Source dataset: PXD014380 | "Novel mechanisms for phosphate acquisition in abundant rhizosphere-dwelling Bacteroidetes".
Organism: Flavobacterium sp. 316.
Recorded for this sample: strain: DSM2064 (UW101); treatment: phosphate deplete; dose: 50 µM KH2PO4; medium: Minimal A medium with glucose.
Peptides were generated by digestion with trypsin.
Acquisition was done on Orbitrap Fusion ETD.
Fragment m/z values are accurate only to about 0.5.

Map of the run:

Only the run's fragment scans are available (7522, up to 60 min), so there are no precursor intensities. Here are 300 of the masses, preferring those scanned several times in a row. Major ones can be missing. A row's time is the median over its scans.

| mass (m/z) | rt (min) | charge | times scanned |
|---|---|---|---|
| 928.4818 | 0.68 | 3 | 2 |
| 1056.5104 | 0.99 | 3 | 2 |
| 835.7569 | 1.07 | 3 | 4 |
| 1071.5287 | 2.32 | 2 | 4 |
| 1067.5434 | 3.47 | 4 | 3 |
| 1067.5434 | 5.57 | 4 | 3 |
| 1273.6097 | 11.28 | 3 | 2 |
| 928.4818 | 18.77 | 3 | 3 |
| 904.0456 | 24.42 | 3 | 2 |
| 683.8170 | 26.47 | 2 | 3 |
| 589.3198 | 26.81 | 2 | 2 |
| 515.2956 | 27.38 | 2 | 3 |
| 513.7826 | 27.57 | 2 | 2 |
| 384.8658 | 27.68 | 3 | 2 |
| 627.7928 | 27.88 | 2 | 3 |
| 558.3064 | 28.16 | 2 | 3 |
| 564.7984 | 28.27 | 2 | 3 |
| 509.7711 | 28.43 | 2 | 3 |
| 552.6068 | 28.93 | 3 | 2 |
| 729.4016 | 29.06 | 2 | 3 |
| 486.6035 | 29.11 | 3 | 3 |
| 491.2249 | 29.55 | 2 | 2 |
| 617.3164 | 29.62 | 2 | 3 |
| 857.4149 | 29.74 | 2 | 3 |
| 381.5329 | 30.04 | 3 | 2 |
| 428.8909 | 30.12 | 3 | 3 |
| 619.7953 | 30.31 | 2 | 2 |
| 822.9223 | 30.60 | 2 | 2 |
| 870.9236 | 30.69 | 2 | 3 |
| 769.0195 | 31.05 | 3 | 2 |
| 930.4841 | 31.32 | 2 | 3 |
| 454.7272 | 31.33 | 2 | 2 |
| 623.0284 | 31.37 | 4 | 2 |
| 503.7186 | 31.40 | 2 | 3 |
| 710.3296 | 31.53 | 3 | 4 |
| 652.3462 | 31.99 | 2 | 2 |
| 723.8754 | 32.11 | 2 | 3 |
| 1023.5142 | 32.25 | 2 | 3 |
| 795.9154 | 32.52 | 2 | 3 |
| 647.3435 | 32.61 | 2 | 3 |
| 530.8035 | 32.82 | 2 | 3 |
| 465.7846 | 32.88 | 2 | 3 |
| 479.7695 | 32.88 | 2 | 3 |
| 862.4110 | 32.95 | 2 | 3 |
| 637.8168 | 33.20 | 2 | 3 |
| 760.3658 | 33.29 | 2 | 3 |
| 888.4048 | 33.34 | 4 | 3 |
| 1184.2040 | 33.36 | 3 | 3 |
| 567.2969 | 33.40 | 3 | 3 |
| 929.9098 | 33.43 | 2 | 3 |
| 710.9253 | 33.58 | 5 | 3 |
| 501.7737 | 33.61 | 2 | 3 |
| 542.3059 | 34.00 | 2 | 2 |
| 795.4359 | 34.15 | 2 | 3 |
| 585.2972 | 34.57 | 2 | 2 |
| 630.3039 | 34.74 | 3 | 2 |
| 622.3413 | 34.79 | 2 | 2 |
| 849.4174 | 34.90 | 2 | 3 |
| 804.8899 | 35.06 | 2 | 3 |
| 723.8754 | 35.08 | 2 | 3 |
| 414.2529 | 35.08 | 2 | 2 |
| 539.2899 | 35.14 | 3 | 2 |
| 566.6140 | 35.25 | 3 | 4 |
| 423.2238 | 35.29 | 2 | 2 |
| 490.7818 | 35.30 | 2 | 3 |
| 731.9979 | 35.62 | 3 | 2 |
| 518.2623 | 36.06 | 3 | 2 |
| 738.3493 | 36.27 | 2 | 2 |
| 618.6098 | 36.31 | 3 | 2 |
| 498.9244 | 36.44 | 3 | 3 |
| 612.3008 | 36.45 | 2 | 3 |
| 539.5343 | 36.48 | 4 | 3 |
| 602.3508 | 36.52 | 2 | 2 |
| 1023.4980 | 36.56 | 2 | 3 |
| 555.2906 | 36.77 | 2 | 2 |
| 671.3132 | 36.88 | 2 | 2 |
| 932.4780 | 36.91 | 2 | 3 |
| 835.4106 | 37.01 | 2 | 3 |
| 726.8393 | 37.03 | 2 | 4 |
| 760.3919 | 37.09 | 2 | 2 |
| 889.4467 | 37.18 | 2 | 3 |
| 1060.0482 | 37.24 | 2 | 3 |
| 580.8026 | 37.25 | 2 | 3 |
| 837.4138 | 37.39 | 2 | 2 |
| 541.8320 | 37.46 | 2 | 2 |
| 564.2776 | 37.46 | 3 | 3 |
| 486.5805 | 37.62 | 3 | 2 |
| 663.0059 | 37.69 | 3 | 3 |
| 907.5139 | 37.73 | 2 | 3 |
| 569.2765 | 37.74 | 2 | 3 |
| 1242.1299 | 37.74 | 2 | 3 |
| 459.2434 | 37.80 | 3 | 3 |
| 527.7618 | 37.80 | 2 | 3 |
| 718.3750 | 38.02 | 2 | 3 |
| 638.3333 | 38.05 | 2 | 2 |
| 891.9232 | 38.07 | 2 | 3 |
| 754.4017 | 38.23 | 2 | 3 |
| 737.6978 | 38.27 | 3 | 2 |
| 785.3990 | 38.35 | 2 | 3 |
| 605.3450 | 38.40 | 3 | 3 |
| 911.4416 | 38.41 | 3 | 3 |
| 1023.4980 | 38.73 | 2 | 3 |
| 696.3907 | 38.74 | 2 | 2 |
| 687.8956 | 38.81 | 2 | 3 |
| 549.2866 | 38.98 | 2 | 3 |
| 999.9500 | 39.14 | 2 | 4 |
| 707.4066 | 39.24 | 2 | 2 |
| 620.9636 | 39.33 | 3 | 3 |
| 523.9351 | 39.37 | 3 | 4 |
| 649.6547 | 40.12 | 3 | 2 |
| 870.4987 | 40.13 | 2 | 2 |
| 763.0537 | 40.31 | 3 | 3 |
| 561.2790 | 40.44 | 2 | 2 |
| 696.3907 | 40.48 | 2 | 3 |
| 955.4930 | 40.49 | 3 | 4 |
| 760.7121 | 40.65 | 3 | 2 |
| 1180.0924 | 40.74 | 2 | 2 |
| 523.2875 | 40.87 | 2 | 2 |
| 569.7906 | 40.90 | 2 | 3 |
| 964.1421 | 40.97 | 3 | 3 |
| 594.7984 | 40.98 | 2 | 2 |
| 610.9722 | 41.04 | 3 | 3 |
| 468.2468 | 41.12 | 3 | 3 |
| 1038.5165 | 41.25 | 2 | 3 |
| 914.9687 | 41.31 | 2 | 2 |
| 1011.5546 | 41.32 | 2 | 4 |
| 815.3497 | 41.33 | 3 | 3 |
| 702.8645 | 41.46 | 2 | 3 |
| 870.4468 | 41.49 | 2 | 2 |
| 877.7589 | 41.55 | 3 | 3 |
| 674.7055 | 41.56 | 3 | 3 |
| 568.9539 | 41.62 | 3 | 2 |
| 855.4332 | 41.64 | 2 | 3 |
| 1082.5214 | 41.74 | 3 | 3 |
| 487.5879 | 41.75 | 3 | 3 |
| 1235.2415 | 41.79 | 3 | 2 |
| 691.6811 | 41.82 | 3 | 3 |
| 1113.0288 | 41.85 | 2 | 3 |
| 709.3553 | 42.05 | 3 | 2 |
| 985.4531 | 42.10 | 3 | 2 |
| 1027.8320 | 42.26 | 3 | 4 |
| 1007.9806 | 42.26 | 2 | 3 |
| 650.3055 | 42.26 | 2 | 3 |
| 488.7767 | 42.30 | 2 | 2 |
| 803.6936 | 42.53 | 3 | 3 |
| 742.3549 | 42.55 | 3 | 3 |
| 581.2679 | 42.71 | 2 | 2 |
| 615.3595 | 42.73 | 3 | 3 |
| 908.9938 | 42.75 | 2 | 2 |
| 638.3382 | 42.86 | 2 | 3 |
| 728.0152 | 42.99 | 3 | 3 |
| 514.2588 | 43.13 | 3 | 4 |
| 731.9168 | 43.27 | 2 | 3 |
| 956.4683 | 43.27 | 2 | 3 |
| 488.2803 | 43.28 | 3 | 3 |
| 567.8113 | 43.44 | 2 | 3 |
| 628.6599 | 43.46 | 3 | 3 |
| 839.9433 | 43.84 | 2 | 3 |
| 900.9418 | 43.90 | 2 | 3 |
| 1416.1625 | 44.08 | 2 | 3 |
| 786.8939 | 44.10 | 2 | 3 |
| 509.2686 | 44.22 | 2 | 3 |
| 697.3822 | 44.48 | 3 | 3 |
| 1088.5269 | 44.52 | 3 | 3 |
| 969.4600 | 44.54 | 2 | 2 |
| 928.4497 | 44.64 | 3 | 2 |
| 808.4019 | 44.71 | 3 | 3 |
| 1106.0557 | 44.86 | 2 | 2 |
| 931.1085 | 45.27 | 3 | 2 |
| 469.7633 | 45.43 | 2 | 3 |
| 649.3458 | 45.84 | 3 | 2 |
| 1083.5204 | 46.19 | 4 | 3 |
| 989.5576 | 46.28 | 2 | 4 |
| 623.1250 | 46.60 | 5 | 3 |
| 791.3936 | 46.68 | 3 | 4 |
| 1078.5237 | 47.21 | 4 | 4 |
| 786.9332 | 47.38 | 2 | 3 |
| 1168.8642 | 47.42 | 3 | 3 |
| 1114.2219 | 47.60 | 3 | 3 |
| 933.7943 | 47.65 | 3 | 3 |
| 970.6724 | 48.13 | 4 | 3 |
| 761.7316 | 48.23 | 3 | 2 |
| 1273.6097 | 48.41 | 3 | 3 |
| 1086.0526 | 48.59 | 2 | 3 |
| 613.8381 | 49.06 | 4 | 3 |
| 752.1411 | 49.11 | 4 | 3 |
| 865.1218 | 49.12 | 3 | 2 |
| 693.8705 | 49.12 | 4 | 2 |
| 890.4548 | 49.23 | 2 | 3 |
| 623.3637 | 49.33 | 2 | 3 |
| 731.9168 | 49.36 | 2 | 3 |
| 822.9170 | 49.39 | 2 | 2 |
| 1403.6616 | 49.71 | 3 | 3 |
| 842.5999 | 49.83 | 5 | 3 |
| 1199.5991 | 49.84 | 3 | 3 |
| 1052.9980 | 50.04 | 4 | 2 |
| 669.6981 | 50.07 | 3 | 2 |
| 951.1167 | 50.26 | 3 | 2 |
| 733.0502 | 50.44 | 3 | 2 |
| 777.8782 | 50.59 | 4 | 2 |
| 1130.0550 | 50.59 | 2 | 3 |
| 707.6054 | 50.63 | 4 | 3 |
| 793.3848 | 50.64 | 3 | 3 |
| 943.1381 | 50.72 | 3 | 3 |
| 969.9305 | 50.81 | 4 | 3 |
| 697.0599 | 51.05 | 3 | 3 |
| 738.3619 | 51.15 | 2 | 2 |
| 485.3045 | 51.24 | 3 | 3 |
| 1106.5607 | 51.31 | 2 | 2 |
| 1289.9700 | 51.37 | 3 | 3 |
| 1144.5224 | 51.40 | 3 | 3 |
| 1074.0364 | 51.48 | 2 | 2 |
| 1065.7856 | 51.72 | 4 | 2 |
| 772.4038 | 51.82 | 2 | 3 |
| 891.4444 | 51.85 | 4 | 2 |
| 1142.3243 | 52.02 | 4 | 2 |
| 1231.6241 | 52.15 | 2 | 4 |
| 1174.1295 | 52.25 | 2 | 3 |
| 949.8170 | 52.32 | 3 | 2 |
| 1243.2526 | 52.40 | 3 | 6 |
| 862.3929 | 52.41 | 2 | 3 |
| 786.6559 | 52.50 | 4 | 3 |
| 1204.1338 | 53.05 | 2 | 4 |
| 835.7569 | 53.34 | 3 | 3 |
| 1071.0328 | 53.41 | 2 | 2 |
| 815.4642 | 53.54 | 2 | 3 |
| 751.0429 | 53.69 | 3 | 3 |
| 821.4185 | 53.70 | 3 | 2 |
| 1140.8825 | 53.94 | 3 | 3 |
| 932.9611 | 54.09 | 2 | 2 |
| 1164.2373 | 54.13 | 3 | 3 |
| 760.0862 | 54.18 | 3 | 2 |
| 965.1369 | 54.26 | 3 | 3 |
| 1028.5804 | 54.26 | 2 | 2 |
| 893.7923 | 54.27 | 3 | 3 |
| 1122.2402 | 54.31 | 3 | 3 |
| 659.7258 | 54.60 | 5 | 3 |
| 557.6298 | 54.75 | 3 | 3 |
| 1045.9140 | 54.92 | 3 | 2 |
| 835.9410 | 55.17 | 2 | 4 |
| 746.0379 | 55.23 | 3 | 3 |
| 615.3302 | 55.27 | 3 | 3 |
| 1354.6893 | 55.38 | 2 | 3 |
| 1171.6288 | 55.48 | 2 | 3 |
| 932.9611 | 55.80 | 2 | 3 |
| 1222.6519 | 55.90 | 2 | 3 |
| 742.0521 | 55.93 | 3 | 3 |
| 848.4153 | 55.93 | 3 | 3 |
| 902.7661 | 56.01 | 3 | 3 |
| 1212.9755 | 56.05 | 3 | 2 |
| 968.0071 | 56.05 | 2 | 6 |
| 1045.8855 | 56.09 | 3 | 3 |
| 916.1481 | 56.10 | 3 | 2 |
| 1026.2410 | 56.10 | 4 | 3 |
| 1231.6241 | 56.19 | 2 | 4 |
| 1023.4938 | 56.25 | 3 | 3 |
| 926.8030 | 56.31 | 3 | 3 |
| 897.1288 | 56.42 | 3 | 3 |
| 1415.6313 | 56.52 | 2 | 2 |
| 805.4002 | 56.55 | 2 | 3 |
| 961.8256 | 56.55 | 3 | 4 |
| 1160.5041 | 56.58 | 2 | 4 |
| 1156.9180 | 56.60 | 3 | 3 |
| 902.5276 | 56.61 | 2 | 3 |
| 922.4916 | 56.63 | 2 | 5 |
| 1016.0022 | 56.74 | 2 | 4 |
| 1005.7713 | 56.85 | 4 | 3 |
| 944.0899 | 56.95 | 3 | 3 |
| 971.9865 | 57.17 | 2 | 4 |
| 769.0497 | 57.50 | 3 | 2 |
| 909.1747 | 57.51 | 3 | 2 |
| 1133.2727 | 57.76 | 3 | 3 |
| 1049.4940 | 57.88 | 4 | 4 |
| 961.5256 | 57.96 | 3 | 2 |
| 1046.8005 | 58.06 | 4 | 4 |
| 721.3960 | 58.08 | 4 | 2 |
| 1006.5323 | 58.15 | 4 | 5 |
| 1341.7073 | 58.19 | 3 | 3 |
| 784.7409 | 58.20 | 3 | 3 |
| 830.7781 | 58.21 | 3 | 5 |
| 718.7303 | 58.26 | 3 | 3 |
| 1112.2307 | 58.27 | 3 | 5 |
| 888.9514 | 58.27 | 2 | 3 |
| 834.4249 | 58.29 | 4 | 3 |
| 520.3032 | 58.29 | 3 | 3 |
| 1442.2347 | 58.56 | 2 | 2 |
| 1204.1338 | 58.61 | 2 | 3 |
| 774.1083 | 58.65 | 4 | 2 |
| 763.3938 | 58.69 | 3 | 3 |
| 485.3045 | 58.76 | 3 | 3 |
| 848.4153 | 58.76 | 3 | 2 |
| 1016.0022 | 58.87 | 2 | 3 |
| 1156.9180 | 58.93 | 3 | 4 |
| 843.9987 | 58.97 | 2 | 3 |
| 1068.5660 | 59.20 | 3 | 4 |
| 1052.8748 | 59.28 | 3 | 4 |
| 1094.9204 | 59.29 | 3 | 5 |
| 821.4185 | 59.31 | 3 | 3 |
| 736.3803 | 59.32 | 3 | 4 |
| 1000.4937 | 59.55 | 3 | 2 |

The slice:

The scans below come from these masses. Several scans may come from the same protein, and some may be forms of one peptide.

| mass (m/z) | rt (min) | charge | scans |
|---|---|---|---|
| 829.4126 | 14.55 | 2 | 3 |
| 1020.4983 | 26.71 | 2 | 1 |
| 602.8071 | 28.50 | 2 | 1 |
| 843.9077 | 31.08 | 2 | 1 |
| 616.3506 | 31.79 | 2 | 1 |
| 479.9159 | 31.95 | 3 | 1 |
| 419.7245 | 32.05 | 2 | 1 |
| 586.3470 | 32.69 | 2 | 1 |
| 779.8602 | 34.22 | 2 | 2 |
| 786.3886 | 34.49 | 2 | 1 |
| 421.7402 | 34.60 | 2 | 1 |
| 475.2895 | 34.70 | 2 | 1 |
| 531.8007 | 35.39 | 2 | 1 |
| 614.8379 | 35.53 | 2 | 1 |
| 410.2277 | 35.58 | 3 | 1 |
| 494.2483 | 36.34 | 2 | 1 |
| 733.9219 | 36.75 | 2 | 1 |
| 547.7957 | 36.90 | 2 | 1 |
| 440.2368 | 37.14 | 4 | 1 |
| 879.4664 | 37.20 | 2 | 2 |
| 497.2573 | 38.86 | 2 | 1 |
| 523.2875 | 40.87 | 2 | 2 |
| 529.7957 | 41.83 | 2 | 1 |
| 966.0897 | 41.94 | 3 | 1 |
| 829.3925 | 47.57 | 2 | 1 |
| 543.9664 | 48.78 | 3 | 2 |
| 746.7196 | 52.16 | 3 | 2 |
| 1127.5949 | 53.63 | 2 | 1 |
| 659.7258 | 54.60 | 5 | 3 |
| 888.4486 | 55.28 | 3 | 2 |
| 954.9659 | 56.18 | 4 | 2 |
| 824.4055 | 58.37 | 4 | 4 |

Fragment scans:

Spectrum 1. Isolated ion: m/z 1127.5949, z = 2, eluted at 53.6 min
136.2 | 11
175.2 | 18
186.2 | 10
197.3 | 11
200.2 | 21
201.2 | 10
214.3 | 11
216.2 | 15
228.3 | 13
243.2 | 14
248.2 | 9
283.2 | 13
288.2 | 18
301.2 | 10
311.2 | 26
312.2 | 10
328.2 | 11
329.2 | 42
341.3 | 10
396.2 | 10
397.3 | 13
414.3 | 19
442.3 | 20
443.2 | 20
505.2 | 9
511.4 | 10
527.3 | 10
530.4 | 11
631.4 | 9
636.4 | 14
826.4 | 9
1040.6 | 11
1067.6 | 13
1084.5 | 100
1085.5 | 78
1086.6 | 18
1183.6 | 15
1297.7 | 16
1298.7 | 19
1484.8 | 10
Marked peaks: y1 = 175.2, b2-H2O = 197.3, y2 = 288.2, a3 = 301.2, b3-H2O = 311.2, b3 = 329.2, a4 = 414.3, b4 = 442.3, a5 = 527.3, y4 = 530.4, y5 = 631.4, y9-NH3 = 1067.6, y9 = 1084.5, y9 isotope = 1085.5, y10 = 1183.6, y11 = 1297.7
Candidate: LTNILSEWNVPNNQTLELR
Confidence: 99%
From: Leucine-rich repeat-containing protein (NU08_4541, A0A444VS38, Flavobacterium anhuiense)

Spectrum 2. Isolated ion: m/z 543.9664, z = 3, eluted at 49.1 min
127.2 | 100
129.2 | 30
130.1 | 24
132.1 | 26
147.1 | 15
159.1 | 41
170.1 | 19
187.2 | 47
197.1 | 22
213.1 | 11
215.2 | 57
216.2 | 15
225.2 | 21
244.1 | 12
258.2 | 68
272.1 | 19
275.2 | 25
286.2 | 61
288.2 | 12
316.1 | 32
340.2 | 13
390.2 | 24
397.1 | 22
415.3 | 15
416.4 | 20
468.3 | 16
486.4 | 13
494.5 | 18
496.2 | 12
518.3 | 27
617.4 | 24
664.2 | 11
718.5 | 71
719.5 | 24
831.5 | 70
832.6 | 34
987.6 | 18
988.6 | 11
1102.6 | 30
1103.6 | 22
Marked peaks: -
Candidate: unidentified

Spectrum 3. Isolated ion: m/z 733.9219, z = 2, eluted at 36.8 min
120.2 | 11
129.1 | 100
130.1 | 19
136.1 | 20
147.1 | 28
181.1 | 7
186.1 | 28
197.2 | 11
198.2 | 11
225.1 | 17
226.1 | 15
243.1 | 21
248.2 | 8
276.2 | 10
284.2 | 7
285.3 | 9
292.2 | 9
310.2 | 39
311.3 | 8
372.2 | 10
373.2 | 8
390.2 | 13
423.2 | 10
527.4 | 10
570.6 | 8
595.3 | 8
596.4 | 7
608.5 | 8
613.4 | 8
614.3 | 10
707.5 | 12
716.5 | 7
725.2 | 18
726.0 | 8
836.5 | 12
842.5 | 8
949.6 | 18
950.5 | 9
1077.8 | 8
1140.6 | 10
Marked peaks: imm F = 120.2, y1-H2O = 129.1, imm Y = 136.1, y1 = 147.1, b2-H2O = 225.1, b2 = 243.1, y2-H2O = 292.2, y2 = 310.2, b3-H2O = 372.2, b3 = 390.2, y3 = 423.2, y5 = 608.5, b5-H2O = 613.4, b5-NH3 = 614.3, y6 = 707.5, parent-H2O++ = 725.2, y7 = 836.5, b7-NH3 = 842.5, y8 = 949.6, y8 isotope = 950.5, y9 = 1077.8, b10-NH3 = 1140.6
Candidate: QNFKLEVGKIYK
Confidence: 99%
From: CARDB domain-containing protein (NU08_1559, A0A444W037, Flavobacterium anhuiense)

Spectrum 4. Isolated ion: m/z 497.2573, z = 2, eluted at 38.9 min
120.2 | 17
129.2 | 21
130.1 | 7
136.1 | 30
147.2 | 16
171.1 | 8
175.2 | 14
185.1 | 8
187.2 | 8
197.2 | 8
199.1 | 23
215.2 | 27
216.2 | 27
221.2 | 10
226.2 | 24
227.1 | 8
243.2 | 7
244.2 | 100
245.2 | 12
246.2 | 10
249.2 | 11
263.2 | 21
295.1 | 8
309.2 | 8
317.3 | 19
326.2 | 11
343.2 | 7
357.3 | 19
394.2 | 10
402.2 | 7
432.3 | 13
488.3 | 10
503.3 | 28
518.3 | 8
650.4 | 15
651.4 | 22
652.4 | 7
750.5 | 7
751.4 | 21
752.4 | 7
Marked peaks: y1-H2O = 129.2, imm Y = 136.1, y1 = 147.2, a2 = 216.2, b2-H2O or y2-H2O = 226.2, y2 or b2 = 244.2, b3-NH3 or y5++ = 326.2, b3 = 343.2, y3 = 357.3, y5 = 651.4, y5 isotope = 652.4
Candidate: NEVYMLPK
Confidence: 99%
From: Adenosylhomocysteinase (ahcY, A0ABY0L747, Flavobacterium anhuiense)

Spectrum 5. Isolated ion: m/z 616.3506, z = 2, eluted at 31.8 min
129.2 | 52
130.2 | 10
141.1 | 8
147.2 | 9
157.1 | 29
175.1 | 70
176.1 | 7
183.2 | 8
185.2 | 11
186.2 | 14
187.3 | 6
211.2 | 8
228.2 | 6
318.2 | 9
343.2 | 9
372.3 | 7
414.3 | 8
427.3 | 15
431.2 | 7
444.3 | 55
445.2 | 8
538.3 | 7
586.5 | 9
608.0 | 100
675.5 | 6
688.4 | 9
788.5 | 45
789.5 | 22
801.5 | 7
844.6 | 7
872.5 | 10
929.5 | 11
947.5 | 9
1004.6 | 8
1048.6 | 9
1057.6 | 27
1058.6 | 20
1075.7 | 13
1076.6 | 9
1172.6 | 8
Marked peaks: a1 = 129.2, y1-H2O = 157.1, y1 = 175.1, b2-NH3 = 211.2, b2 = 228.2, y3-NH3 = 343.2, y4-NH3 = 414.3, b4-NH3 = 427.3, y4 = 431.2, b4 = 444.3, b4 isotope = 445.2, y10++ = 538.3, y6 = 675.5, b6 = 688.4, y7 = 788.5, y7 isotope = 789.5, b7 = 801.5, a8 = 844.6, b8 = 872.5, b9 = 929.5, y9 = 1004.6, b10 = 1057.6, y10 = 1075.7, y10 isotope = 1076.6
Candidate: RATDLMLAGKR
Confidence: 99%
From: Adenosylhomocysteinase (ahcY, A0ABY0L747, Flavobacterium anhuiense)

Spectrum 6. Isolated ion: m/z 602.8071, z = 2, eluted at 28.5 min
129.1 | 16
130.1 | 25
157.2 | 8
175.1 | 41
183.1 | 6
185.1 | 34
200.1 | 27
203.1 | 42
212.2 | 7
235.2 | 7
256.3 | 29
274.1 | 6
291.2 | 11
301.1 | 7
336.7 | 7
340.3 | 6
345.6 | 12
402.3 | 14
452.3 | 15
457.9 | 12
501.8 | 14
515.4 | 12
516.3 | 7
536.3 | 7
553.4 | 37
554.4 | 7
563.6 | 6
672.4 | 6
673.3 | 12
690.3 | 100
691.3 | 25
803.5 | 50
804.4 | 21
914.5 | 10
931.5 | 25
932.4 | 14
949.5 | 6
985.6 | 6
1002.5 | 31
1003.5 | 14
Marked peaks: y1-H2O = 157.2, a2 or y1 = 175.1, b2-H2O = 185.1, b2 = 203.1, b3-H2O = 256.3, b3 = 274.1, y5-H2O++ = 336.7, y5++ = 345.6, b4 = 402.3, y3 = 452.3, y8++ = 501.8, b5 = 515.4, y4-NH3 = 536.3, y4 = 553.4, y4 isotope = 554.4, y5-H2O = 672.4, y5-NH3 = 673.3, y5 = 690.3, y5 isotope = 691.3, y6 = 803.5, y6 isotope = 804.4, y7-NH3 = 914.5, y7 = 931.5, y7 isotope = 932.4, y8-NH3 = 985.6, y8 = 1002.5, y8 isotope = 1003.5
Candidate: TTAQIHTNYR
Confidence: 99%
From: Membrane protein (NU08_0898, A0A444W371, Flavobacterium anhuiense)

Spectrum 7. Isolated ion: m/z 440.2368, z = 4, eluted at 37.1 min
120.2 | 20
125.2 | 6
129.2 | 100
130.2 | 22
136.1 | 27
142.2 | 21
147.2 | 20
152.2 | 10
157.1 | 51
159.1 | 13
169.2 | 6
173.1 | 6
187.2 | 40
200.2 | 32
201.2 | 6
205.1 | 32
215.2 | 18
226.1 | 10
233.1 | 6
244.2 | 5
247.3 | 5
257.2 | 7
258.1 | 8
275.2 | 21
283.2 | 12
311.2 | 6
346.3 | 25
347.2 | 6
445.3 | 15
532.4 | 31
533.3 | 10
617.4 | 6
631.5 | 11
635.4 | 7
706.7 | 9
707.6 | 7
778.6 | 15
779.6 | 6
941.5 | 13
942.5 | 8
Marked peaks: imm F = 120.2, y1-H2O = 129.2, imm Y = 136.1, y1 = 147.2, a2 = 187.2, b2 = 215.2, y2-H2O = 257.2, y2-NH3 = 258.1, y2 = 275.2, y3 or b3 = 346.3, y4 = 445.3, y5 = 532.4, y5 isotope = 533.3, y6 = 631.5, y13++ or b13++ = 706.7, y7 = 778.6, y7 isotope = 779.6, y8 = 941.5, y8 isotope = 942.5
Candidate: LTMGDGNKYFVSVAKK
Confidence: 99%
From: Uncharacterized protein (NU08_0039, A0A444W4F6, Flavobacterium anhuiense)

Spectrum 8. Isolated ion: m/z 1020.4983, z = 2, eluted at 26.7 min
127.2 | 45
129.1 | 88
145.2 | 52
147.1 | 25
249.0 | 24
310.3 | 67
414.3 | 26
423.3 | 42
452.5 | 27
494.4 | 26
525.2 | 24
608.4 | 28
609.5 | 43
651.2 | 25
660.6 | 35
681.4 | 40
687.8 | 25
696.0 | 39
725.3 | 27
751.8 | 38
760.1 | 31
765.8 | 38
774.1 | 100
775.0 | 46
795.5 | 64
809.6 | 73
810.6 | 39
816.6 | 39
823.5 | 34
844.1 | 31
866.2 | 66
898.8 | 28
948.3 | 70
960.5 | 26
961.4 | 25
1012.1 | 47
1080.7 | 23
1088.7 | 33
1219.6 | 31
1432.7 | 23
Marked peaks: y1-H2O = 129.1, y1 = 147.1, y2 = 310.3, y3 = 423.3, y4 = 494.4, y5 = 608.4, y10++ = 609.5, b7 = 681.4, b15++ = 774.1, b16++ = 809.6, b9 = 823.5, b17++ = 866.2, b10 = 960.5, y9 = 1080.7, b11 = 1088.7, b14 = 1432.7
Candidate: VKGTASHAAHQNDDNALYK
Confidence: 99%
From: Succinyl-diaminopimelate desuccinylase (dapE, A0AAC9GLL2, Flavobacterium anhuiense)

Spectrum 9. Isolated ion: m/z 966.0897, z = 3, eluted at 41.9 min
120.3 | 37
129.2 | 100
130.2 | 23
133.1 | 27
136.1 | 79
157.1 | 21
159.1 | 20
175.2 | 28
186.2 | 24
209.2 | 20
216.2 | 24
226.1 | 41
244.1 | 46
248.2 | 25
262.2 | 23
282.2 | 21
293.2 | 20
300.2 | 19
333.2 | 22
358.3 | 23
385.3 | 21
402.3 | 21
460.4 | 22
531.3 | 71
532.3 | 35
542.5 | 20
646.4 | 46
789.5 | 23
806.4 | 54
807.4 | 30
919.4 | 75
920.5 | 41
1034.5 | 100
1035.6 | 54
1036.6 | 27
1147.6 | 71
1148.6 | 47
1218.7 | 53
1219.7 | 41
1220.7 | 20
Marked peaks: imm Y = 136.1, a2 = 216.2, b2-H2O = 226.1, b2 = 244.1, b3 = 358.3, y3-NH3 = 385.3, y3 = 402.3, y7++ = 460.4, y4 = 531.3, y5 = 646.4, y6 = 806.4, y7 = 919.4, y7 isotope = 920.5, y8 = 1034.5, y8 isotope = 1035.6, y9 = 1147.6, y9 isotope = 1148.6, y10 = 1218.7
Candidate: DKNTTC[+57.0215]SC[+57.0215]YESANFAIDLC[+57.0215]DERVK
Confidence: 99%
From: Uncharacterized protein (NU08_0039, A0A444W4F6, Flavobacterium anhuiense)

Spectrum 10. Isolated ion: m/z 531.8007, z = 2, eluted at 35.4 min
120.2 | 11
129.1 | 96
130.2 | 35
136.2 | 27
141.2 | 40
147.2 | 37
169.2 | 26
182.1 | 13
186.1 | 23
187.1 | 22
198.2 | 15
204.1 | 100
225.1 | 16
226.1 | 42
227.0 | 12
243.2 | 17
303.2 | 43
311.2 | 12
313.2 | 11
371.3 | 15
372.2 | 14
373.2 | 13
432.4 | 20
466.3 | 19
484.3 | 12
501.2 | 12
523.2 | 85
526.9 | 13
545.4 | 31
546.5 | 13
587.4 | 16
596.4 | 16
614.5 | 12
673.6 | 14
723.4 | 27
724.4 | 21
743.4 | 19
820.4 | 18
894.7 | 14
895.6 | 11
Relative to scan 3, this peptide measures about 404.24 Da lighter. Shared peaks include scan 3's b2 and y1. Shifted by that mass: scan 3's y5 to 204.1 (y2 here), y6 to 303.2 (y3 here), y7 to 432.4 (y4 here), y8 to 545.4 (y5 here), y9 to 673.6 (y6 here).
Marked peaks: imm F = 120.2, y1-H2O = 129.1, y1 = 147.2, y2-H2O = 186.1, y2 = 204.1, b2-H2O = 225.1, b2-NH3 = 226.1, b2 = 243.2, y3 = 303.2, y4 = 432.4, b4-NH3 = 501.2, parent-H2O++ = 523.2, y5 = 545.4, y5 isotope = 546.5, b5-NH3 = 614.5, y6 = 673.6, b6-NH3 = 743.4, y7 = 820.4
Candidate: QNFKLEVGK
Confidence: 99%
From: CARDB domain-containing protein (NU08_1559, A0A444W037, Flavobacterium anhuiense)

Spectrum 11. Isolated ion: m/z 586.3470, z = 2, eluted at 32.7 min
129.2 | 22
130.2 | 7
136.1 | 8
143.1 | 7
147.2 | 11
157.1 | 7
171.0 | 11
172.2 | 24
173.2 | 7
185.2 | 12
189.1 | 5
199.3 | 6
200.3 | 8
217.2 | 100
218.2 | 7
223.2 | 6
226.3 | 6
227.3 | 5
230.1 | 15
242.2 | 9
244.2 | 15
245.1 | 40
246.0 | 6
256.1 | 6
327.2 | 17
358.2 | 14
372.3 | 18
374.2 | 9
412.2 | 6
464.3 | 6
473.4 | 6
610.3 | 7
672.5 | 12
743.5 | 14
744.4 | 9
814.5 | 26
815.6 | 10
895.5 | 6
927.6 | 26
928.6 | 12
Marked peaks: y1-H2O = 129.2, y1 = 147.2, a2 = 217.2, y2-H2O = 226.3, y2 = 244.2, b2 = 245.1, b3 = 358.2, y3 = 372.3, y9++ = 464.3, y4 = 473.4, y6 = 672.5, y7 = 743.5, y8 = 814.5, y8 isotope = 815.6, y9 = 927.6, b9 = 928.6
Candidate: MILAAAQTKPK
Confidence: 99%
From: Predicted amidohydrolase (SAMN02927916_2923, A0ABY0LV38, Flavobacterium anhuiense)

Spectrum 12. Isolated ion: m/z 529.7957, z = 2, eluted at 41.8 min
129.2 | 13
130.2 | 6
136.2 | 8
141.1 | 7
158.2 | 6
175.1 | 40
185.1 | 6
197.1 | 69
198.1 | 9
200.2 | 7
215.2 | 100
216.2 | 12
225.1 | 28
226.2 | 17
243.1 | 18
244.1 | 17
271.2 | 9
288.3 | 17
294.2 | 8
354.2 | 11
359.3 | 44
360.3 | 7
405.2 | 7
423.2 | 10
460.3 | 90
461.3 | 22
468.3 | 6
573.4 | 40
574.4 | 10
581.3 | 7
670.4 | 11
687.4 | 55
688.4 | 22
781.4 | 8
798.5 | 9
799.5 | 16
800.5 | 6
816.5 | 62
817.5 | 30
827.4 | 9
Marked peaks: y1-NH3 = 158.2, y1 = 175.1, a2 = 215.2, b2-H2O = 225.1, b2 = 243.1, y2-NH3 = 271.2, y2 = 288.3, b3-H2O = 354.2, y3 = 359.3, y3 isotope = 360.3, y4 = 460.3, y4 isotope = 461.3, b4-H2O = 468.3, y5 = 573.4, y5 isotope = 574.4, b5-H2O = 581.3, y6-NH3 = 670.4, y6 = 687.4, y6 isotope = 688.4, y7-H2O = 798.5, y7-NH3 = 799.5, y7-NH3 isotope = 800.5, y7 = 816.5, y7 isotope = 817.5
Candidate: ELENLTALR
Confidence: 99%
From: Leucine-rich repeat-containing protein (NU08_4541, A0A444VS38, Flavobacterium anhuiense)

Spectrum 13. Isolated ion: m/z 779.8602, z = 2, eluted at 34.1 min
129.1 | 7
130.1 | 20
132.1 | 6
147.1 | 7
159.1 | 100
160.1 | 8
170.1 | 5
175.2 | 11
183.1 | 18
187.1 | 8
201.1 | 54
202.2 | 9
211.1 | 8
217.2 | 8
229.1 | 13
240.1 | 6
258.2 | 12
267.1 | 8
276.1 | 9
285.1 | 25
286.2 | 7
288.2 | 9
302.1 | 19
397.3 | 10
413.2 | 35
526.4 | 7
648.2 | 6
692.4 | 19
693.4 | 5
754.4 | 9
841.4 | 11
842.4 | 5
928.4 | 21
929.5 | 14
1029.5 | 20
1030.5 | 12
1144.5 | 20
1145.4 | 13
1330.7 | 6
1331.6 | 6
Marked peaks: y1-H2O = 129.1, y1-NH3 = 130.1, y1 = 147.1, imm W = 159.1, a2 = 201.1, b2-H2O = 211.1, b2 = 229.1, y2-H2O = 258.2, y2 = 276.1, b3-H2O = 397.3, y3 = 413.2, y4 = 526.4, y6 = 754.4, y7 = 841.4, y7 isotope = 842.4, y8 = 928.4, y8 isotope = 929.5, y9 = 1029.5, y9 isotope = 1030.5, y10 = 1144.5, y10 isotope = 1145.4, y11 = 1330.7, y11 isotope = 1331.6
Candidate: EVWDTSSNNLHEK
Confidence: 99%
From: Leucine-rich repeat-containing protein (NU08_4541, A0A444VS38, Flavobacterium anhuiense)

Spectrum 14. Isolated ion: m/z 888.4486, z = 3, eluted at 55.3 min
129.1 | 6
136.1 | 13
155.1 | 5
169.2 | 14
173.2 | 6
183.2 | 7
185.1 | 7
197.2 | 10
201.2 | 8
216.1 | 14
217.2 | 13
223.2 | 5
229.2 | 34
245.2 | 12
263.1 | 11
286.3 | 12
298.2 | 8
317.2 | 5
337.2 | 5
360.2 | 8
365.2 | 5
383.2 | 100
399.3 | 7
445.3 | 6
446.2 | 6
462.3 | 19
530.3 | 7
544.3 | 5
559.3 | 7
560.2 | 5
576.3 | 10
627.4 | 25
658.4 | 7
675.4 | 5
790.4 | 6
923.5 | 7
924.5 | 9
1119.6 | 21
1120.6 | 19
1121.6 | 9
Marked peaks: y3++ = 197.2, b2 = 216.1, y2-NH3 = 229.2, b3 = 317.2, y5-H2O = 559.3, y8 = 924.5
Candidate: TNTESNENNNITPIPVTFVSPFAR as its M+1 isotope
Confidence: 30%
Alternatives: AIIFMISDFM[+15.9949]SDSYEHTLKIASK - 10%; TNTESNENNN[+0.9840]ITPIPVTFVSPFAR - 10%; TNTESNEN[+0.9840]NNITPIPVTFVSPFAR - 5%; anything else - 45%
From: a variant or close relative of CARDB domain-containing protein (NU08_1559, A0A444W037, Flavobacterium anhuiense), if the peptide is right

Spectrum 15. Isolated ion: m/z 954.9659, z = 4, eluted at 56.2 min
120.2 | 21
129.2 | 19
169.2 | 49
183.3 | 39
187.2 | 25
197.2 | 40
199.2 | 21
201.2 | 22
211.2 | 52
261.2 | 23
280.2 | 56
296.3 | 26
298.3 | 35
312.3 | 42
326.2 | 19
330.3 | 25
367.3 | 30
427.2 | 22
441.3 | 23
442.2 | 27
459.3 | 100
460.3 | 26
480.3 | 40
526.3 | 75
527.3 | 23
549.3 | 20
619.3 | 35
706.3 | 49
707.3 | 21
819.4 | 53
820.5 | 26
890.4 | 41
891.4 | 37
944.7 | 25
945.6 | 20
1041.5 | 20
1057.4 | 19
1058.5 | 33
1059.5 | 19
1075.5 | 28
Marked peaks: -
Candidate: no confident match

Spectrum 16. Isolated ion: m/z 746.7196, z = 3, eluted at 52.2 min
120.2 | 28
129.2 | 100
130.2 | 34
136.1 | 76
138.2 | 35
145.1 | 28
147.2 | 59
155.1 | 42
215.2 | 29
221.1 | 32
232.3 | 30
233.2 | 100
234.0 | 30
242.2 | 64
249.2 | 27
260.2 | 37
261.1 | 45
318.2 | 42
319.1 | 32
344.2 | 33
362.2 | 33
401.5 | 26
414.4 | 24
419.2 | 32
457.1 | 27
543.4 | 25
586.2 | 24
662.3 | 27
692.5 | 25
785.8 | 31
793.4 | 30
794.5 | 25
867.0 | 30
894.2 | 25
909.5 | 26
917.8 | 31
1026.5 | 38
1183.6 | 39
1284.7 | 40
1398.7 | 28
Marked peaks: -
Candidate: no reliable match

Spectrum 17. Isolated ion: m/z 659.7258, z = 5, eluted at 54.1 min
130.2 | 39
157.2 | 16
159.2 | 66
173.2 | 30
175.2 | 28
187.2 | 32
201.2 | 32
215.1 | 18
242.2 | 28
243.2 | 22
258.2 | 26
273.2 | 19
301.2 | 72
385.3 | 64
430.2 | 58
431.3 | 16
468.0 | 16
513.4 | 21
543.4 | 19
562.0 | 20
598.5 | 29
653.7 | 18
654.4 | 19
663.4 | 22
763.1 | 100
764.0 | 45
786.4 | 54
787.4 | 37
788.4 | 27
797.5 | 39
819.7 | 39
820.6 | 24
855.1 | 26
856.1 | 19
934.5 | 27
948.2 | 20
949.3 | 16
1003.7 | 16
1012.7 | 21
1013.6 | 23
Marked peaks: y1-H2O = 157.2, imm W = 159.2, y1 = 175.2, a2 = 273.2, b2 = 301.2, y3 = 385.3, b3 = 430.2, b3 isotope = 431.3, y7++ = 468.0, y4 = 513.4, b4 = 543.4, y9++ = 598.5, y12++ = 763.1, b6 = 786.4, y6 = 797.5, y13++ = 819.7, y14++ = 855.1, y7 = 934.5, y15++ = 948.2, y16++ = 1012.7
Candidate: YHELQDLGTTIEWAISIEC[+57.0215]THHFQPLR
Confidence: 99%
From: CARDB domain-containing protein (NU08_1559, A0A444W037, Flavobacterium anhuiense)

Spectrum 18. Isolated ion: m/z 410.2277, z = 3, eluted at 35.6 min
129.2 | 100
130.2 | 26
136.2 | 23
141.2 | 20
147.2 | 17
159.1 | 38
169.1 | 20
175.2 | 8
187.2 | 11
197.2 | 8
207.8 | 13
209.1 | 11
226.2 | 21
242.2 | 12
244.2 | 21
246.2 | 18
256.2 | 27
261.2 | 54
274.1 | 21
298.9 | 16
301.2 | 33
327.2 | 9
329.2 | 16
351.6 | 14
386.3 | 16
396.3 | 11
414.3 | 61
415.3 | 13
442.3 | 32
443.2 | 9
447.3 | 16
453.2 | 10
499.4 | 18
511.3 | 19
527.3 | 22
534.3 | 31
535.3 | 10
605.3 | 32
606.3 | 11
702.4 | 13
Marked peaks: y1-H2O = 129.2, y1 = 147.2, imm W = 159.1, b4++ = 207.8, b2 = 242.2, y2-NH3 = 244.2, y2 = 261.2, y6++ = 351.6, a4 = 386.3, b4-H2O = 396.3, b4 = 414.3, b4 isotope = 415.3, y3 = 447.3, b5 = 527.3, y4 = 534.3, y4 isotope = 535.3, y5 = 605.3, y5 isotope = 606.3, y6 = 702.4
Candidate: IKGDLPASWNK
Confidence: 99%
From: Leucine-rich repeat-containing protein (NU08_4541, A0A444VS38, Flavobacterium anhuiense)

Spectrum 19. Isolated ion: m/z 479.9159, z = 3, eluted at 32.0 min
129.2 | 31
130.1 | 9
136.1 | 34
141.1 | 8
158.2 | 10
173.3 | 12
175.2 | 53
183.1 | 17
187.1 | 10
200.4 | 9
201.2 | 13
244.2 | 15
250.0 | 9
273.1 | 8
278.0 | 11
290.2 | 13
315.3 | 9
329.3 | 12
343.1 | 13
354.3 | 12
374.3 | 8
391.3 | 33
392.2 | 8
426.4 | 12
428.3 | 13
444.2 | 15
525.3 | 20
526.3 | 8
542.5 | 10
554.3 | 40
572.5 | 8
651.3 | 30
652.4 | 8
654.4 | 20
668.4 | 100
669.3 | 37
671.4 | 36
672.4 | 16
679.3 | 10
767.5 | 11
Marked peaks: -
Candidate: no peptide assigned

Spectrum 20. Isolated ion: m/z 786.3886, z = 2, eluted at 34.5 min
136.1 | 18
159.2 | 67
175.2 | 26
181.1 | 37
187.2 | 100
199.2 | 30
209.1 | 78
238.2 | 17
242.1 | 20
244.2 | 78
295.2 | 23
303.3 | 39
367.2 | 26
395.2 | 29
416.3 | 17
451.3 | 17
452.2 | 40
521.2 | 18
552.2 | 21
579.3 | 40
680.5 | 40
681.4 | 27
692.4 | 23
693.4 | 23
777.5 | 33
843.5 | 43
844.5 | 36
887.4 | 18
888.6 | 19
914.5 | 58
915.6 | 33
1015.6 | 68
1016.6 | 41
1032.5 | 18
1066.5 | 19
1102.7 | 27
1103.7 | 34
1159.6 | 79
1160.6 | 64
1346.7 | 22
Marked peaks: imm Y = 136.1, a2 = 199.2, b2-H2O = 209.1, y2 = 303.3, b4-H2O = 395.2, y3 = 416.3, b5-H2O = 452.2, y9++ = 552.2, y4 = 579.3, y5 = 680.5, parent-H2O++ = 777.5, y6 = 843.5, y7 = 914.5, y7 isotope = 915.6, y8 = 1015.6, y8 isotope = 1016.6, y9 = 1102.7, y10 = 1159.6, y10 isotope = 1160.6
Candidate: EPGEGSTAYTYIRK
Confidence: 98%
From: Uncharacterized protein (NU08_0039, A0A444W4F6, Flavobacterium anhuiense)

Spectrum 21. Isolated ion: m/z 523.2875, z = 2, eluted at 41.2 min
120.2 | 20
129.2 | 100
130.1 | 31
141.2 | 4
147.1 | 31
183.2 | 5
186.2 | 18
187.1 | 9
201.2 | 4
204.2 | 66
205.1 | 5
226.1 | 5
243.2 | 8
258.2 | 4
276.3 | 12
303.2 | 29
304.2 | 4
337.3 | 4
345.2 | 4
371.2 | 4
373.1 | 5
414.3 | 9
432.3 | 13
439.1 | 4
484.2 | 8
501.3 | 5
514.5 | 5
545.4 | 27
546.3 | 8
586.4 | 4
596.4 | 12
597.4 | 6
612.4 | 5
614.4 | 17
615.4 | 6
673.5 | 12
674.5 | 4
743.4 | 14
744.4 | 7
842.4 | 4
Against scan 10, this peptide measures about 17.03 Da lighter. Recurring here: that scan's y1, y2, y3, y4, y5 and y6. Moved by the same mass: scan 10's b2 to 226.1.
Marked peaks: imm F = 120.2, y1-H2O = 129.2, y1 = 147.1, y2-H2O = 186.2, y2 = 204.2, b2 = 226.1, y3 = 303.2, y6++ = 337.3, a3 = 345.2, b3 = 373.1, y4-H2O = 414.3, y4 = 432.3, b4-NH3 = 484.2, b4 = 501.3, parent-H2O++ = 514.5, y5 = 545.4, y5 isotope = 546.3, a5 = 586.4, b5-H2O = 596.4, b5 = 614.4, b5 isotope = 615.4, y6 = 673.5, y6 isotope = 674.5, b6 = 743.4, b6 isotope = 744.4, b7 = 842.4
Candidate: [-17.0265]-QNFKLEVGK
Confidence: 99%
From: CARDB domain-containing protein (NU08_1559, A0A444W037, Flavobacterium anhuiense)

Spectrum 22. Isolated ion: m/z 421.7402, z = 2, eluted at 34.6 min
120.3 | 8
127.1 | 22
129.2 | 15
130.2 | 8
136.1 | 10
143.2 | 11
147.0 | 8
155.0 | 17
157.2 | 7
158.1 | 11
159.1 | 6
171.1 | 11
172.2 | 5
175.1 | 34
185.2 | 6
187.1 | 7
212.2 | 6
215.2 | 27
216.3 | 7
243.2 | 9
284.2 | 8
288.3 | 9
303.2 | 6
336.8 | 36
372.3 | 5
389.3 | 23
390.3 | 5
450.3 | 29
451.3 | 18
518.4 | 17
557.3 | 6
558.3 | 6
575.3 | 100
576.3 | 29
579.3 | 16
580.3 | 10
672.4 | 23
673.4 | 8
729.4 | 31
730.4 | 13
Marked peaks: a2 = 143.2, y1-H2O = 157.2, y1-NH3 = 158.1, b2 = 171.1, y1 = 175.1, y2 = 288.3, y6++ = 336.8, y3-NH3 = 372.3, y3 = 389.3, y3 isotope = 390.3, y4 = 518.4, y5-H2O = 557.3, y5 = 575.3, y5 isotope = 576.3, y6 = 672.4, y6 isotope = 673.4, y7 = 729.4, y7 isotope = 730.4
Candidate: LGPGETLR
Confidence: 99%
From: Succinyl-diaminopimelate desuccinylase (dapE, A0AAC9GLL2, Flavobacterium anhuiense)

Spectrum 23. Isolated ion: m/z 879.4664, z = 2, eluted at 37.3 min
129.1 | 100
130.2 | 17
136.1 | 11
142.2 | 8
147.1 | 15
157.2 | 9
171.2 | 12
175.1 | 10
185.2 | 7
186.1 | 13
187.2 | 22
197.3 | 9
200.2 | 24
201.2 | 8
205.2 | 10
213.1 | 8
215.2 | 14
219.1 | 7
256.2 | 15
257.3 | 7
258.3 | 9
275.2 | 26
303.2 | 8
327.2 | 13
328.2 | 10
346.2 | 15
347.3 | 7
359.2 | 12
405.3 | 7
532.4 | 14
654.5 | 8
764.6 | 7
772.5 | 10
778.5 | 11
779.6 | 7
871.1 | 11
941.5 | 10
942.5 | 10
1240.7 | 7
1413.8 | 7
Same neutral mass as scan 7, in a different charge state and at about the same time. Recurring here: that scan's b2, y1, y2, y5, y7 and y8.
Marked peaks: y1-H2O = 129.1, imm Y = 136.1, y1 = 147.1, a2 = 187.2, b2-H2O = 197.3, b2 = 215.2, y2-NH3 = 258.3, y2 = 275.2, b3 or y3 = 346.2, y5 = 532.4, y14++ = 772.5, y7 = 778.5, y8 = 941.5, y11 = 1240.7
Candidate: LTMGDGNKYFVSVAKK
Confidence: 99%
From: Uncharacterized protein (NU08_0039, A0A444W4F6, Flavobacterium anhuiense)

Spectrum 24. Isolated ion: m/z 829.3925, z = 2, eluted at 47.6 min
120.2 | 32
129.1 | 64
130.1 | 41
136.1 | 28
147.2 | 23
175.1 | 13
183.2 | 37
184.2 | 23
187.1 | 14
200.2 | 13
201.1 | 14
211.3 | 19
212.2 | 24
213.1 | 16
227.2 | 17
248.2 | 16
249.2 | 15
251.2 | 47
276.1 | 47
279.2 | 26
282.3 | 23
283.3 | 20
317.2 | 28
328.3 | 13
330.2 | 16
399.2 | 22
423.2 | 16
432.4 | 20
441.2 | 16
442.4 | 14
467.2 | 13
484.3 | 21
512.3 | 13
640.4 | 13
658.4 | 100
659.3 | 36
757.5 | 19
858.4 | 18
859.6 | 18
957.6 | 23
Marked peaks: imm F = 120.2, y1-H2O = 129.1, imm Y = 136.1, y1 = 147.2, a2 = 251.2, b2 = 279.2, y3 = 317.2, y4 = 432.4, y6-H2O = 640.4, y6 = 658.4, y6 isotope = 659.3, y7 = 757.5, y8 = 858.4, y9 = 957.6
Candidate: DYFQM[+15.9949]VTVPEDGIK
Confidence: 99%
From: Leucine-rich repeat-containing protein (NU08_4541, A0A444VS38, Flavobacterium anhuiense)

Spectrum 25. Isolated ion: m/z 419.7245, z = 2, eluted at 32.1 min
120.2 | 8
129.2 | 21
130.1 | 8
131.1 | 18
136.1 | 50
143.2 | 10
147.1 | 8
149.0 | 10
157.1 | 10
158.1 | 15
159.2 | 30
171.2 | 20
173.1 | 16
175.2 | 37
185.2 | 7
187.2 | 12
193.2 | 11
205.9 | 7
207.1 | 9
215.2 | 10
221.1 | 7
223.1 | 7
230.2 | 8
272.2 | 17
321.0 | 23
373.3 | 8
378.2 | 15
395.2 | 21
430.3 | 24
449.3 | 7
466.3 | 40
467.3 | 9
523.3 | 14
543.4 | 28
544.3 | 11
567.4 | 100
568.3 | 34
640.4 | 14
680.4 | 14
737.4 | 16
Marked peaks: a2 = 131.1, imm Y = 136.1, y1-H2O = 157.1, b2 = 159.2, y1 = 175.2, b3 = 272.2, b4 = 373.3, y3-NH3 = 378.2, y3 = 395.2, y4-NH3 = 449.3, y4 = 466.3, y4 isotope = 467.3, y5 = 567.4, y5 isotope = 568.3, y6 = 680.4, y7 = 737.4
Candidate: TGLTAGYR
Confidence: 99%
From: Membrane protein (NU08_0898, A0A444W371, Flavobacterium anhuiense)

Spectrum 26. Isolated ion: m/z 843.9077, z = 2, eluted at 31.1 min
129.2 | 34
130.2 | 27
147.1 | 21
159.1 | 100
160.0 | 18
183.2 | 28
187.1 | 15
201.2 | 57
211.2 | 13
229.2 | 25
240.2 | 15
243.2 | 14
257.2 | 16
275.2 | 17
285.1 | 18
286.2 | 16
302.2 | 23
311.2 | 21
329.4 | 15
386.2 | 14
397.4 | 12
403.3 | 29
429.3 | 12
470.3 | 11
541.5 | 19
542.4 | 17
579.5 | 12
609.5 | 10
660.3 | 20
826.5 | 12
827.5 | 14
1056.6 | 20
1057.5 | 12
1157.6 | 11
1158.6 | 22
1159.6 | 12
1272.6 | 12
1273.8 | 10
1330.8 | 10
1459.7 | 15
Against scan 13, this peptide measures about 128.10 Da heavier. Recurring here: scan 13's b2 and y1. Shifted by that mass: scan 13's y3 to 541.5 (y4 here), y8 to 1056.6 (y9 here), y9 to 1157.6 (y10 here), y10 to 1272.6 (y11 here).
Marked peaks: y1-H2O = 129.2, y1 = 147.1, imm W = 159.1, a2 = 201.2, b2-H2O = 211.2, b2 = 229.2, y2-H2O = 257.2, y2 = 275.2, y3-H2O = 386.2, b3-H2O = 397.4, y4 = 541.5, y10++ = 579.5, y9 = 1056.6, y9 isotope = 1057.5, y10 = 1157.6, y11 = 1272.6, y11 isotope = 1273.8
Candidate: EVWDTSSNNLHEKK
Confidence: 99%
From: Leucine-rich repeat-containing protein (NU08_4541, A0A444VS38, Flavobacterium anhuiense)

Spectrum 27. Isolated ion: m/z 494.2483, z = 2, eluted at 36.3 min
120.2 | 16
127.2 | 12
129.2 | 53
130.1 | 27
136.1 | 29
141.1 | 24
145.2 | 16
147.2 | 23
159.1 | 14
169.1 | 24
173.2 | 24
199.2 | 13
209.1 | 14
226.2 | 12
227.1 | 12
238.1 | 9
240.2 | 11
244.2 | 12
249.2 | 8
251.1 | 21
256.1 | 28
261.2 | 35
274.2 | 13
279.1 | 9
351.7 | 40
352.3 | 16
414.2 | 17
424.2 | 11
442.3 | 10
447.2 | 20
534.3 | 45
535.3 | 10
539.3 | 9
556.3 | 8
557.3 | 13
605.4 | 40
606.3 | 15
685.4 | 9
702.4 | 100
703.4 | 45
Against scan 18, this peptide measures about 241.18 Da lighter. Shared peaks include scan 18's y1, y2, y3, y4, y5, y6 and y6++. Shifted by that mass: scan 18's b4 to 173.2 (b2 here).
Marked peaks: y1-H2O = 129.2, a2 = 145.2, y1 = 147.2, imm W = 159.1, b2 = 173.2, y2-NH3 = 244.2, y2 = 261.2, y6++ = 351.7, y3 = 447.2, y4 = 534.3, y4 isotope = 535.3, y5 = 605.4, y5 isotope = 606.3, y6-NH3 = 685.4, y6 = 702.4, y6 isotope = 703.4
Candidate: GDLPASWNK
Confidence: 99%
From: Leucine-rich repeat-containing protein (NU08_4541, A0A444VS38, Flavobacterium anhuiense)

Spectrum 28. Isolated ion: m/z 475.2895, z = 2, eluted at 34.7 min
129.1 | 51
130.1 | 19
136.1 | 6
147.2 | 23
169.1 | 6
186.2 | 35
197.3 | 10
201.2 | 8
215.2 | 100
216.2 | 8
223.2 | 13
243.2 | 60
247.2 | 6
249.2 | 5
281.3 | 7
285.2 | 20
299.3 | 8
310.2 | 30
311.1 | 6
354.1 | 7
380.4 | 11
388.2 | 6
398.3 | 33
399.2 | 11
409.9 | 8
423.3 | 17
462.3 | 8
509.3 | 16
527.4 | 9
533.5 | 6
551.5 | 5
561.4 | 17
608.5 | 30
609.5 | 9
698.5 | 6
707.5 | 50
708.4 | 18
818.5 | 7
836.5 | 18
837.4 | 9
Compared with scan 3, the neutral mass is about 517.26 Da lighter. The peaks in common include scan 3's y1, y2, y3, y5, y6 and y7.
Marked peaks: y1-H2O = 129.1, imm Y = 136.1, y1 = 147.2, a2 = 215.2, b2 = 243.2, y2 = 310.2, y7-H2O++ = 409.9, y3 = 423.3, b5-H2O = 509.3, b5 = 527.4, y4-H2O = 533.5, y4 = 551.5, y5 = 608.5, y5 isotope = 609.5, y6 = 707.5, y6 isotope = 708.4, y7-H2O = 818.5, y7 = 836.5, y7 isotope = 837.4
Candidate: LEVGKIYK
Confidence: 99%
From: CARDB domain-containing protein (NU08_1559, A0A444W037, Flavobacterium anhuiense)

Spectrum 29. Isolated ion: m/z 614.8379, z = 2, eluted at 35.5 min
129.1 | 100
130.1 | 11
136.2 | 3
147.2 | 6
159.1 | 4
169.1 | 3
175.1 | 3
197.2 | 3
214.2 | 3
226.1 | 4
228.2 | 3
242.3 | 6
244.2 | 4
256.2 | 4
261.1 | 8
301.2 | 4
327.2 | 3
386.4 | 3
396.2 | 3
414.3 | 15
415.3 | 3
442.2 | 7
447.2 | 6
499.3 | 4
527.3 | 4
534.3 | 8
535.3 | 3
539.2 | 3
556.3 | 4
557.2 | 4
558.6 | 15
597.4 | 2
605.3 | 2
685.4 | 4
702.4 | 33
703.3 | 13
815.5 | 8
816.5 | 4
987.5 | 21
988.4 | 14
Same neutral mass as scan 18, at another charge and at about the same time. Recurring here: scan 18's b4, b5, y1, y2, y3, y4, y5 and y6.
Marked peaks: y1-H2O = 129.1, y1 = 147.2, imm W = 159.1, a2 = 214.2, b2 = 242.3, y2-NH3 = 244.2, y2 = 261.1, a4 = 386.4, b4-H2O = 396.2, b4 = 414.3, b4 isotope = 415.3, y3 = 447.2, a5 = 499.3, b5 = 527.3, y4 = 534.3, y4 isotope = 535.3, y10++ = 558.6, y5 = 605.3, y6-NH3 = 685.4, y6 = 702.4, y6 isotope = 703.3, y7 = 815.5, y7 isotope = 816.5, y9 = 987.5, y9 isotope = 988.4
Candidate: IKGDLPASWNK
Confidence: 99%
From: Leucine-rich repeat-containing protein (NU08_4541, A0A444VS38, Flavobacterium anhuiense)

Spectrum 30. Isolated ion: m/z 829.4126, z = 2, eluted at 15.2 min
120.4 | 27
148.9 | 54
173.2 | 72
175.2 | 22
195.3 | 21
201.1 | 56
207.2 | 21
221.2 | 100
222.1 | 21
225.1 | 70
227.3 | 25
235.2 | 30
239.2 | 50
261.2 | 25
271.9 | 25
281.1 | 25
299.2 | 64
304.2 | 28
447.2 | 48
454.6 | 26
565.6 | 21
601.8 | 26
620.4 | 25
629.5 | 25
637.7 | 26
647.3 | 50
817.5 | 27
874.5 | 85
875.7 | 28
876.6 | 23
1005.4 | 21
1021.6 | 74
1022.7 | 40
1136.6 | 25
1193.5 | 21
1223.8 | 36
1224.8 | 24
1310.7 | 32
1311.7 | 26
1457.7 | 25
Marked peaks: imm F = 120.4, a2 = 173.2, y1 = 175.2, b2 = 201.1, y4 = 447.2, y6-H2O = 629.5, y6 = 647.3, y8 = 817.5, y9 = 874.5, y9 isotope = 875.7, y10 = 1021.6, y10 isotope = 1022.7, y11 = 1136.6, b12-H2O = 1193.5, y12 = 1223.8, y12 isotope = 1224.8, y13 = 1310.7, y13 isotope = 1311.7, y14 = 1457.7
Candidate: SIFSSDFGGLTVTGNR
Confidence: 99%
From: CARDB domain-containing protein (NU08_1559, A0A444W037, Flavobacterium anhuiense)

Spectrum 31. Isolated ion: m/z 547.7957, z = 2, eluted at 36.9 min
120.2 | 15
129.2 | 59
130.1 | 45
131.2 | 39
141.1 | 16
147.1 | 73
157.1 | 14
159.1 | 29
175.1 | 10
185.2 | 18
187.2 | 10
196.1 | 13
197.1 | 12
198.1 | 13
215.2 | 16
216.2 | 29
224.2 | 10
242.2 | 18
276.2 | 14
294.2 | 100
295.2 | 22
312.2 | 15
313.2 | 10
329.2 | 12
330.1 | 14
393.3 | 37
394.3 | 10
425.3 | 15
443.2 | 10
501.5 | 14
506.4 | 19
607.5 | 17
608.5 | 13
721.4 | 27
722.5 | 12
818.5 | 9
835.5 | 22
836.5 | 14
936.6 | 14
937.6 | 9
Marked peaks: imm F = 120.2, y1-H2O = 129.2, b2-H2O = 141.1, y1 = 147.1, b2 = 159.1, b3-H2O = 242.2, y2-H2O = 276.2, y2 = 294.2, y3 = 393.3, y3 isotope = 394.3, y4 = 506.4, y5 = 607.5, y6 = 721.4, y6 isotope = 722.5, y7-NH3 = 818.5, y7 = 835.5, y7 isotope = 836.5, y8 = 936.6, y8 isotope = 937.6
Candidate: GTTNNTLVFK
Confidence: 99%
From: Secretion system C-terminal sorting domain-containing protein (BB050_03140, A0AAC9D255, Flavobacterium anhuiense)

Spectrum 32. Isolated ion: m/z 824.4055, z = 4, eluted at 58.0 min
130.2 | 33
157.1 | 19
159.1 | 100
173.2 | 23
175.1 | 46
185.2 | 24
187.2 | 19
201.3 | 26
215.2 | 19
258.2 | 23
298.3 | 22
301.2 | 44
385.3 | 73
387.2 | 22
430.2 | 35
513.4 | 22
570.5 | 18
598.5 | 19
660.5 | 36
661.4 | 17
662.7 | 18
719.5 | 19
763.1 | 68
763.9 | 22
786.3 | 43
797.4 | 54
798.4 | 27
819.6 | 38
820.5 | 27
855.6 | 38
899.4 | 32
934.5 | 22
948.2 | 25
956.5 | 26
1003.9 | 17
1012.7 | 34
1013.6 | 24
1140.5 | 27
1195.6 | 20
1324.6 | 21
The same neutral mass as scan 17, in a different charge state, but 4 min later. Shared peaks include scan 17's y4, y6, y7, y9++, y12++, y13++, y15++ and y16++.
Marked peaks: y1-H2O = 157.1, imm W = 159.1, y1 = 175.1, b2 = 301.2, y3 = 385.3, b3 = 430.2, y4 = 513.4, y14+++ = 570.5, y9++ = 598.5, y5 = 660.5, y5 isotope = 661.4, y10++ = 662.7, y11++ = 719.5, y12++ = 763.1, b6 = 786.3, y6 = 797.4, y6 isotope = 798.4, y13++ = 819.6, b7 = 899.4, y7 = 934.5, y15++ = 948.2, b8 = 956.5, y16++ = 1012.7, b10-H2O = 1140.5, y9 = 1195.6, y10 = 1324.6
Candidate: YHELQDLGTTIEWAISIEC[+57.0215]THHFQPLR
Confidence: 99%
From: CARDB domain-containing protein (NU08_1559, A0A444W037, Flavobacterium anhuiense)

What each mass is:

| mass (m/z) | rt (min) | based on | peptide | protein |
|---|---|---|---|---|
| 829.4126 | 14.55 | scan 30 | SIFSSDFGGLTVTGNR | CARDB domain-containing protein (A0A444W037) |
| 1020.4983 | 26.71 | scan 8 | VKGTASHAAHQNDDNALYK | dapE |
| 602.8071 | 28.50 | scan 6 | TTAQIHTNYR | Membrane protein (A0A444W371) |
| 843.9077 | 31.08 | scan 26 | EVWDTSSNNLHEKK | Leucine-rich repeat-containing protein (A0A444VS38) |
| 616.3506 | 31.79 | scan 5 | RATDLMLAGKR | ahcY |
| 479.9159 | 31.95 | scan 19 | unknown | - |
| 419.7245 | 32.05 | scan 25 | TGLTAGYR | Membrane protein (A0A444W371) |
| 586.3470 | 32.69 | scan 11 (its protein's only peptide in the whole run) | MILAAAQTKPK | Predicted amidohydrolase (A0ABY0LV38) (rests on one peptide) |
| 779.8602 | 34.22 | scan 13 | EVWDTSSNNLHEK | Leucine-rich repeat-containing protein (A0A444VS38) |
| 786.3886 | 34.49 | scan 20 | EPGEGSTAYTYIRK | Uncharacterized protein (A0A444W4F6) |
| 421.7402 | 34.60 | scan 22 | LGPGETLR | dapE |
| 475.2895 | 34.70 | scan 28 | LEVGKIYK | CARDB domain-containing protein (A0A444W037) |
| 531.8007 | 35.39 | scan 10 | QNFKLEVGK | CARDB domain-containing protein (A0A444W037) |
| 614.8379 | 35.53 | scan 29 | IKGDLPASWNK | Leucine-rich repeat-containing protein (A0A444VS38) |
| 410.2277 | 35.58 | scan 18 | IKGDLPASWNK | Leucine-rich repeat-containing protein (A0A444VS38) |
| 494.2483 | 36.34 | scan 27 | GDLPASWNK | Leucine-rich repeat-containing protein (A0A444VS38) |
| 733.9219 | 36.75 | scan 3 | QNFKLEVGKIYK | CARDB domain-containing protein (A0A444W037) |
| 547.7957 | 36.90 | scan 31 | GTTNNTLVFK | Secretion system C-terminal sorting domain-containing protein (A0AAC9D255) |
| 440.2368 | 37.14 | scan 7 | LTMGDGNKYFVSVAKK | Uncharacterized protein (A0A444W4F6) |
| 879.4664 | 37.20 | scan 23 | LTMGDGNKYFVSVAKK | Uncharacterized protein (A0A444W4F6) |
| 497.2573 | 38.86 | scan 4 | NEVYMLPK | ahcY |
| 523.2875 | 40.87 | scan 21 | [-17.0265]-QNFKLEVGK | CARDB domain-containing protein (A0A444W037) |
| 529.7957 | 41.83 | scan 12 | ELENLTALR | Leucine-rich repeat-containing protein (A0A444VS38) |
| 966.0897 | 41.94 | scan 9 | DKNTTC[+57.0215]SC[+57.0215]YESANFAIDLC[+57.0215]DERVK | Uncharacterized protein (A0A444W4F6) |
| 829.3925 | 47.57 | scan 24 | DYFQM[+15.9949]VTVPEDGIK | Leucine-rich repeat-containing protein (A0A444VS38) |
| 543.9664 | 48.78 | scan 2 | unknown | - |
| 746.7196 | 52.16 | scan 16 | unknown | - |
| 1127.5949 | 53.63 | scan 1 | LTNILSEWNVPNNQTLELR | Leucine-rich repeat-containing protein (A0A444VS38) |
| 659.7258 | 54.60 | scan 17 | YHELQDLGTTIEWAISIEC[+57.0215]THHFQPLR | CARDB domain-containing protein (A0A444W037) |
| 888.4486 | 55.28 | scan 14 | TNTESNENNNITPIPVTFVSPFAR as its M+1 isotope (only a guess) | a variant or close relative of CARDB domain-containing protein (A0A444W037), if the peptide is right |
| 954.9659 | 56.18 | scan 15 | unknown | - |
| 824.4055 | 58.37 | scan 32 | YHELQDLGTTIEWAISIEC[+57.0215]THHFQPLR | CARDB domain-containing protein (A0A444W037) |

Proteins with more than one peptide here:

- Scans 1, 12, 13, 18, 24, 26, 27 and 29: 7 peptides of Leucine-rich repeat-containing protein (NU08_4541, A0A444VS38, Flavobacterium anhuiense). These scans cover residues 191-199, 1092-1102, 1856-1869 and 1998-2030 of its 2323 residues.
- Scans 3, 10, 17, 21, 28, 30 and 32: 5 peptides of CARDB domain-containing protein (NU08_1559, A0A444W037, Flavobacterium anhuiense). These scans cover residues 26-52, 60-71 and 434-449 of its 547 residues. Scan 14 may belong here too.
- Scans 4 and 5: 2 peptides of Adenosylhomocysteinase (ahcY, A0ABY0L747, Flavobacterium anhuiense). These scans cover residues 211-221 and 387-394 of its 438 residues.
- Scans 6 and 25: 2 peptides of Membrane protein (NU08_0898, A0A444W371, Flavobacterium anhuiense). These scans cover residues 81-88 and 252-261 of its 306 residues.
- Scans 7, 9, 20 and 23: 3 peptides of Uncharacterized protein (NU08_0039, A0A444W4F6, Flavobacterium anhuiense). These scans cover residues 65-78 and 135-174 of its 174 residues.
- Scans 8 and 22: 2 peptides of Succinyl-diaminopimelate desuccinylase (dapE, A0AAC9GLL2, Flavobacterium anhuiense). These scans cover residues 181-199 and 319-326 of its 356 residues.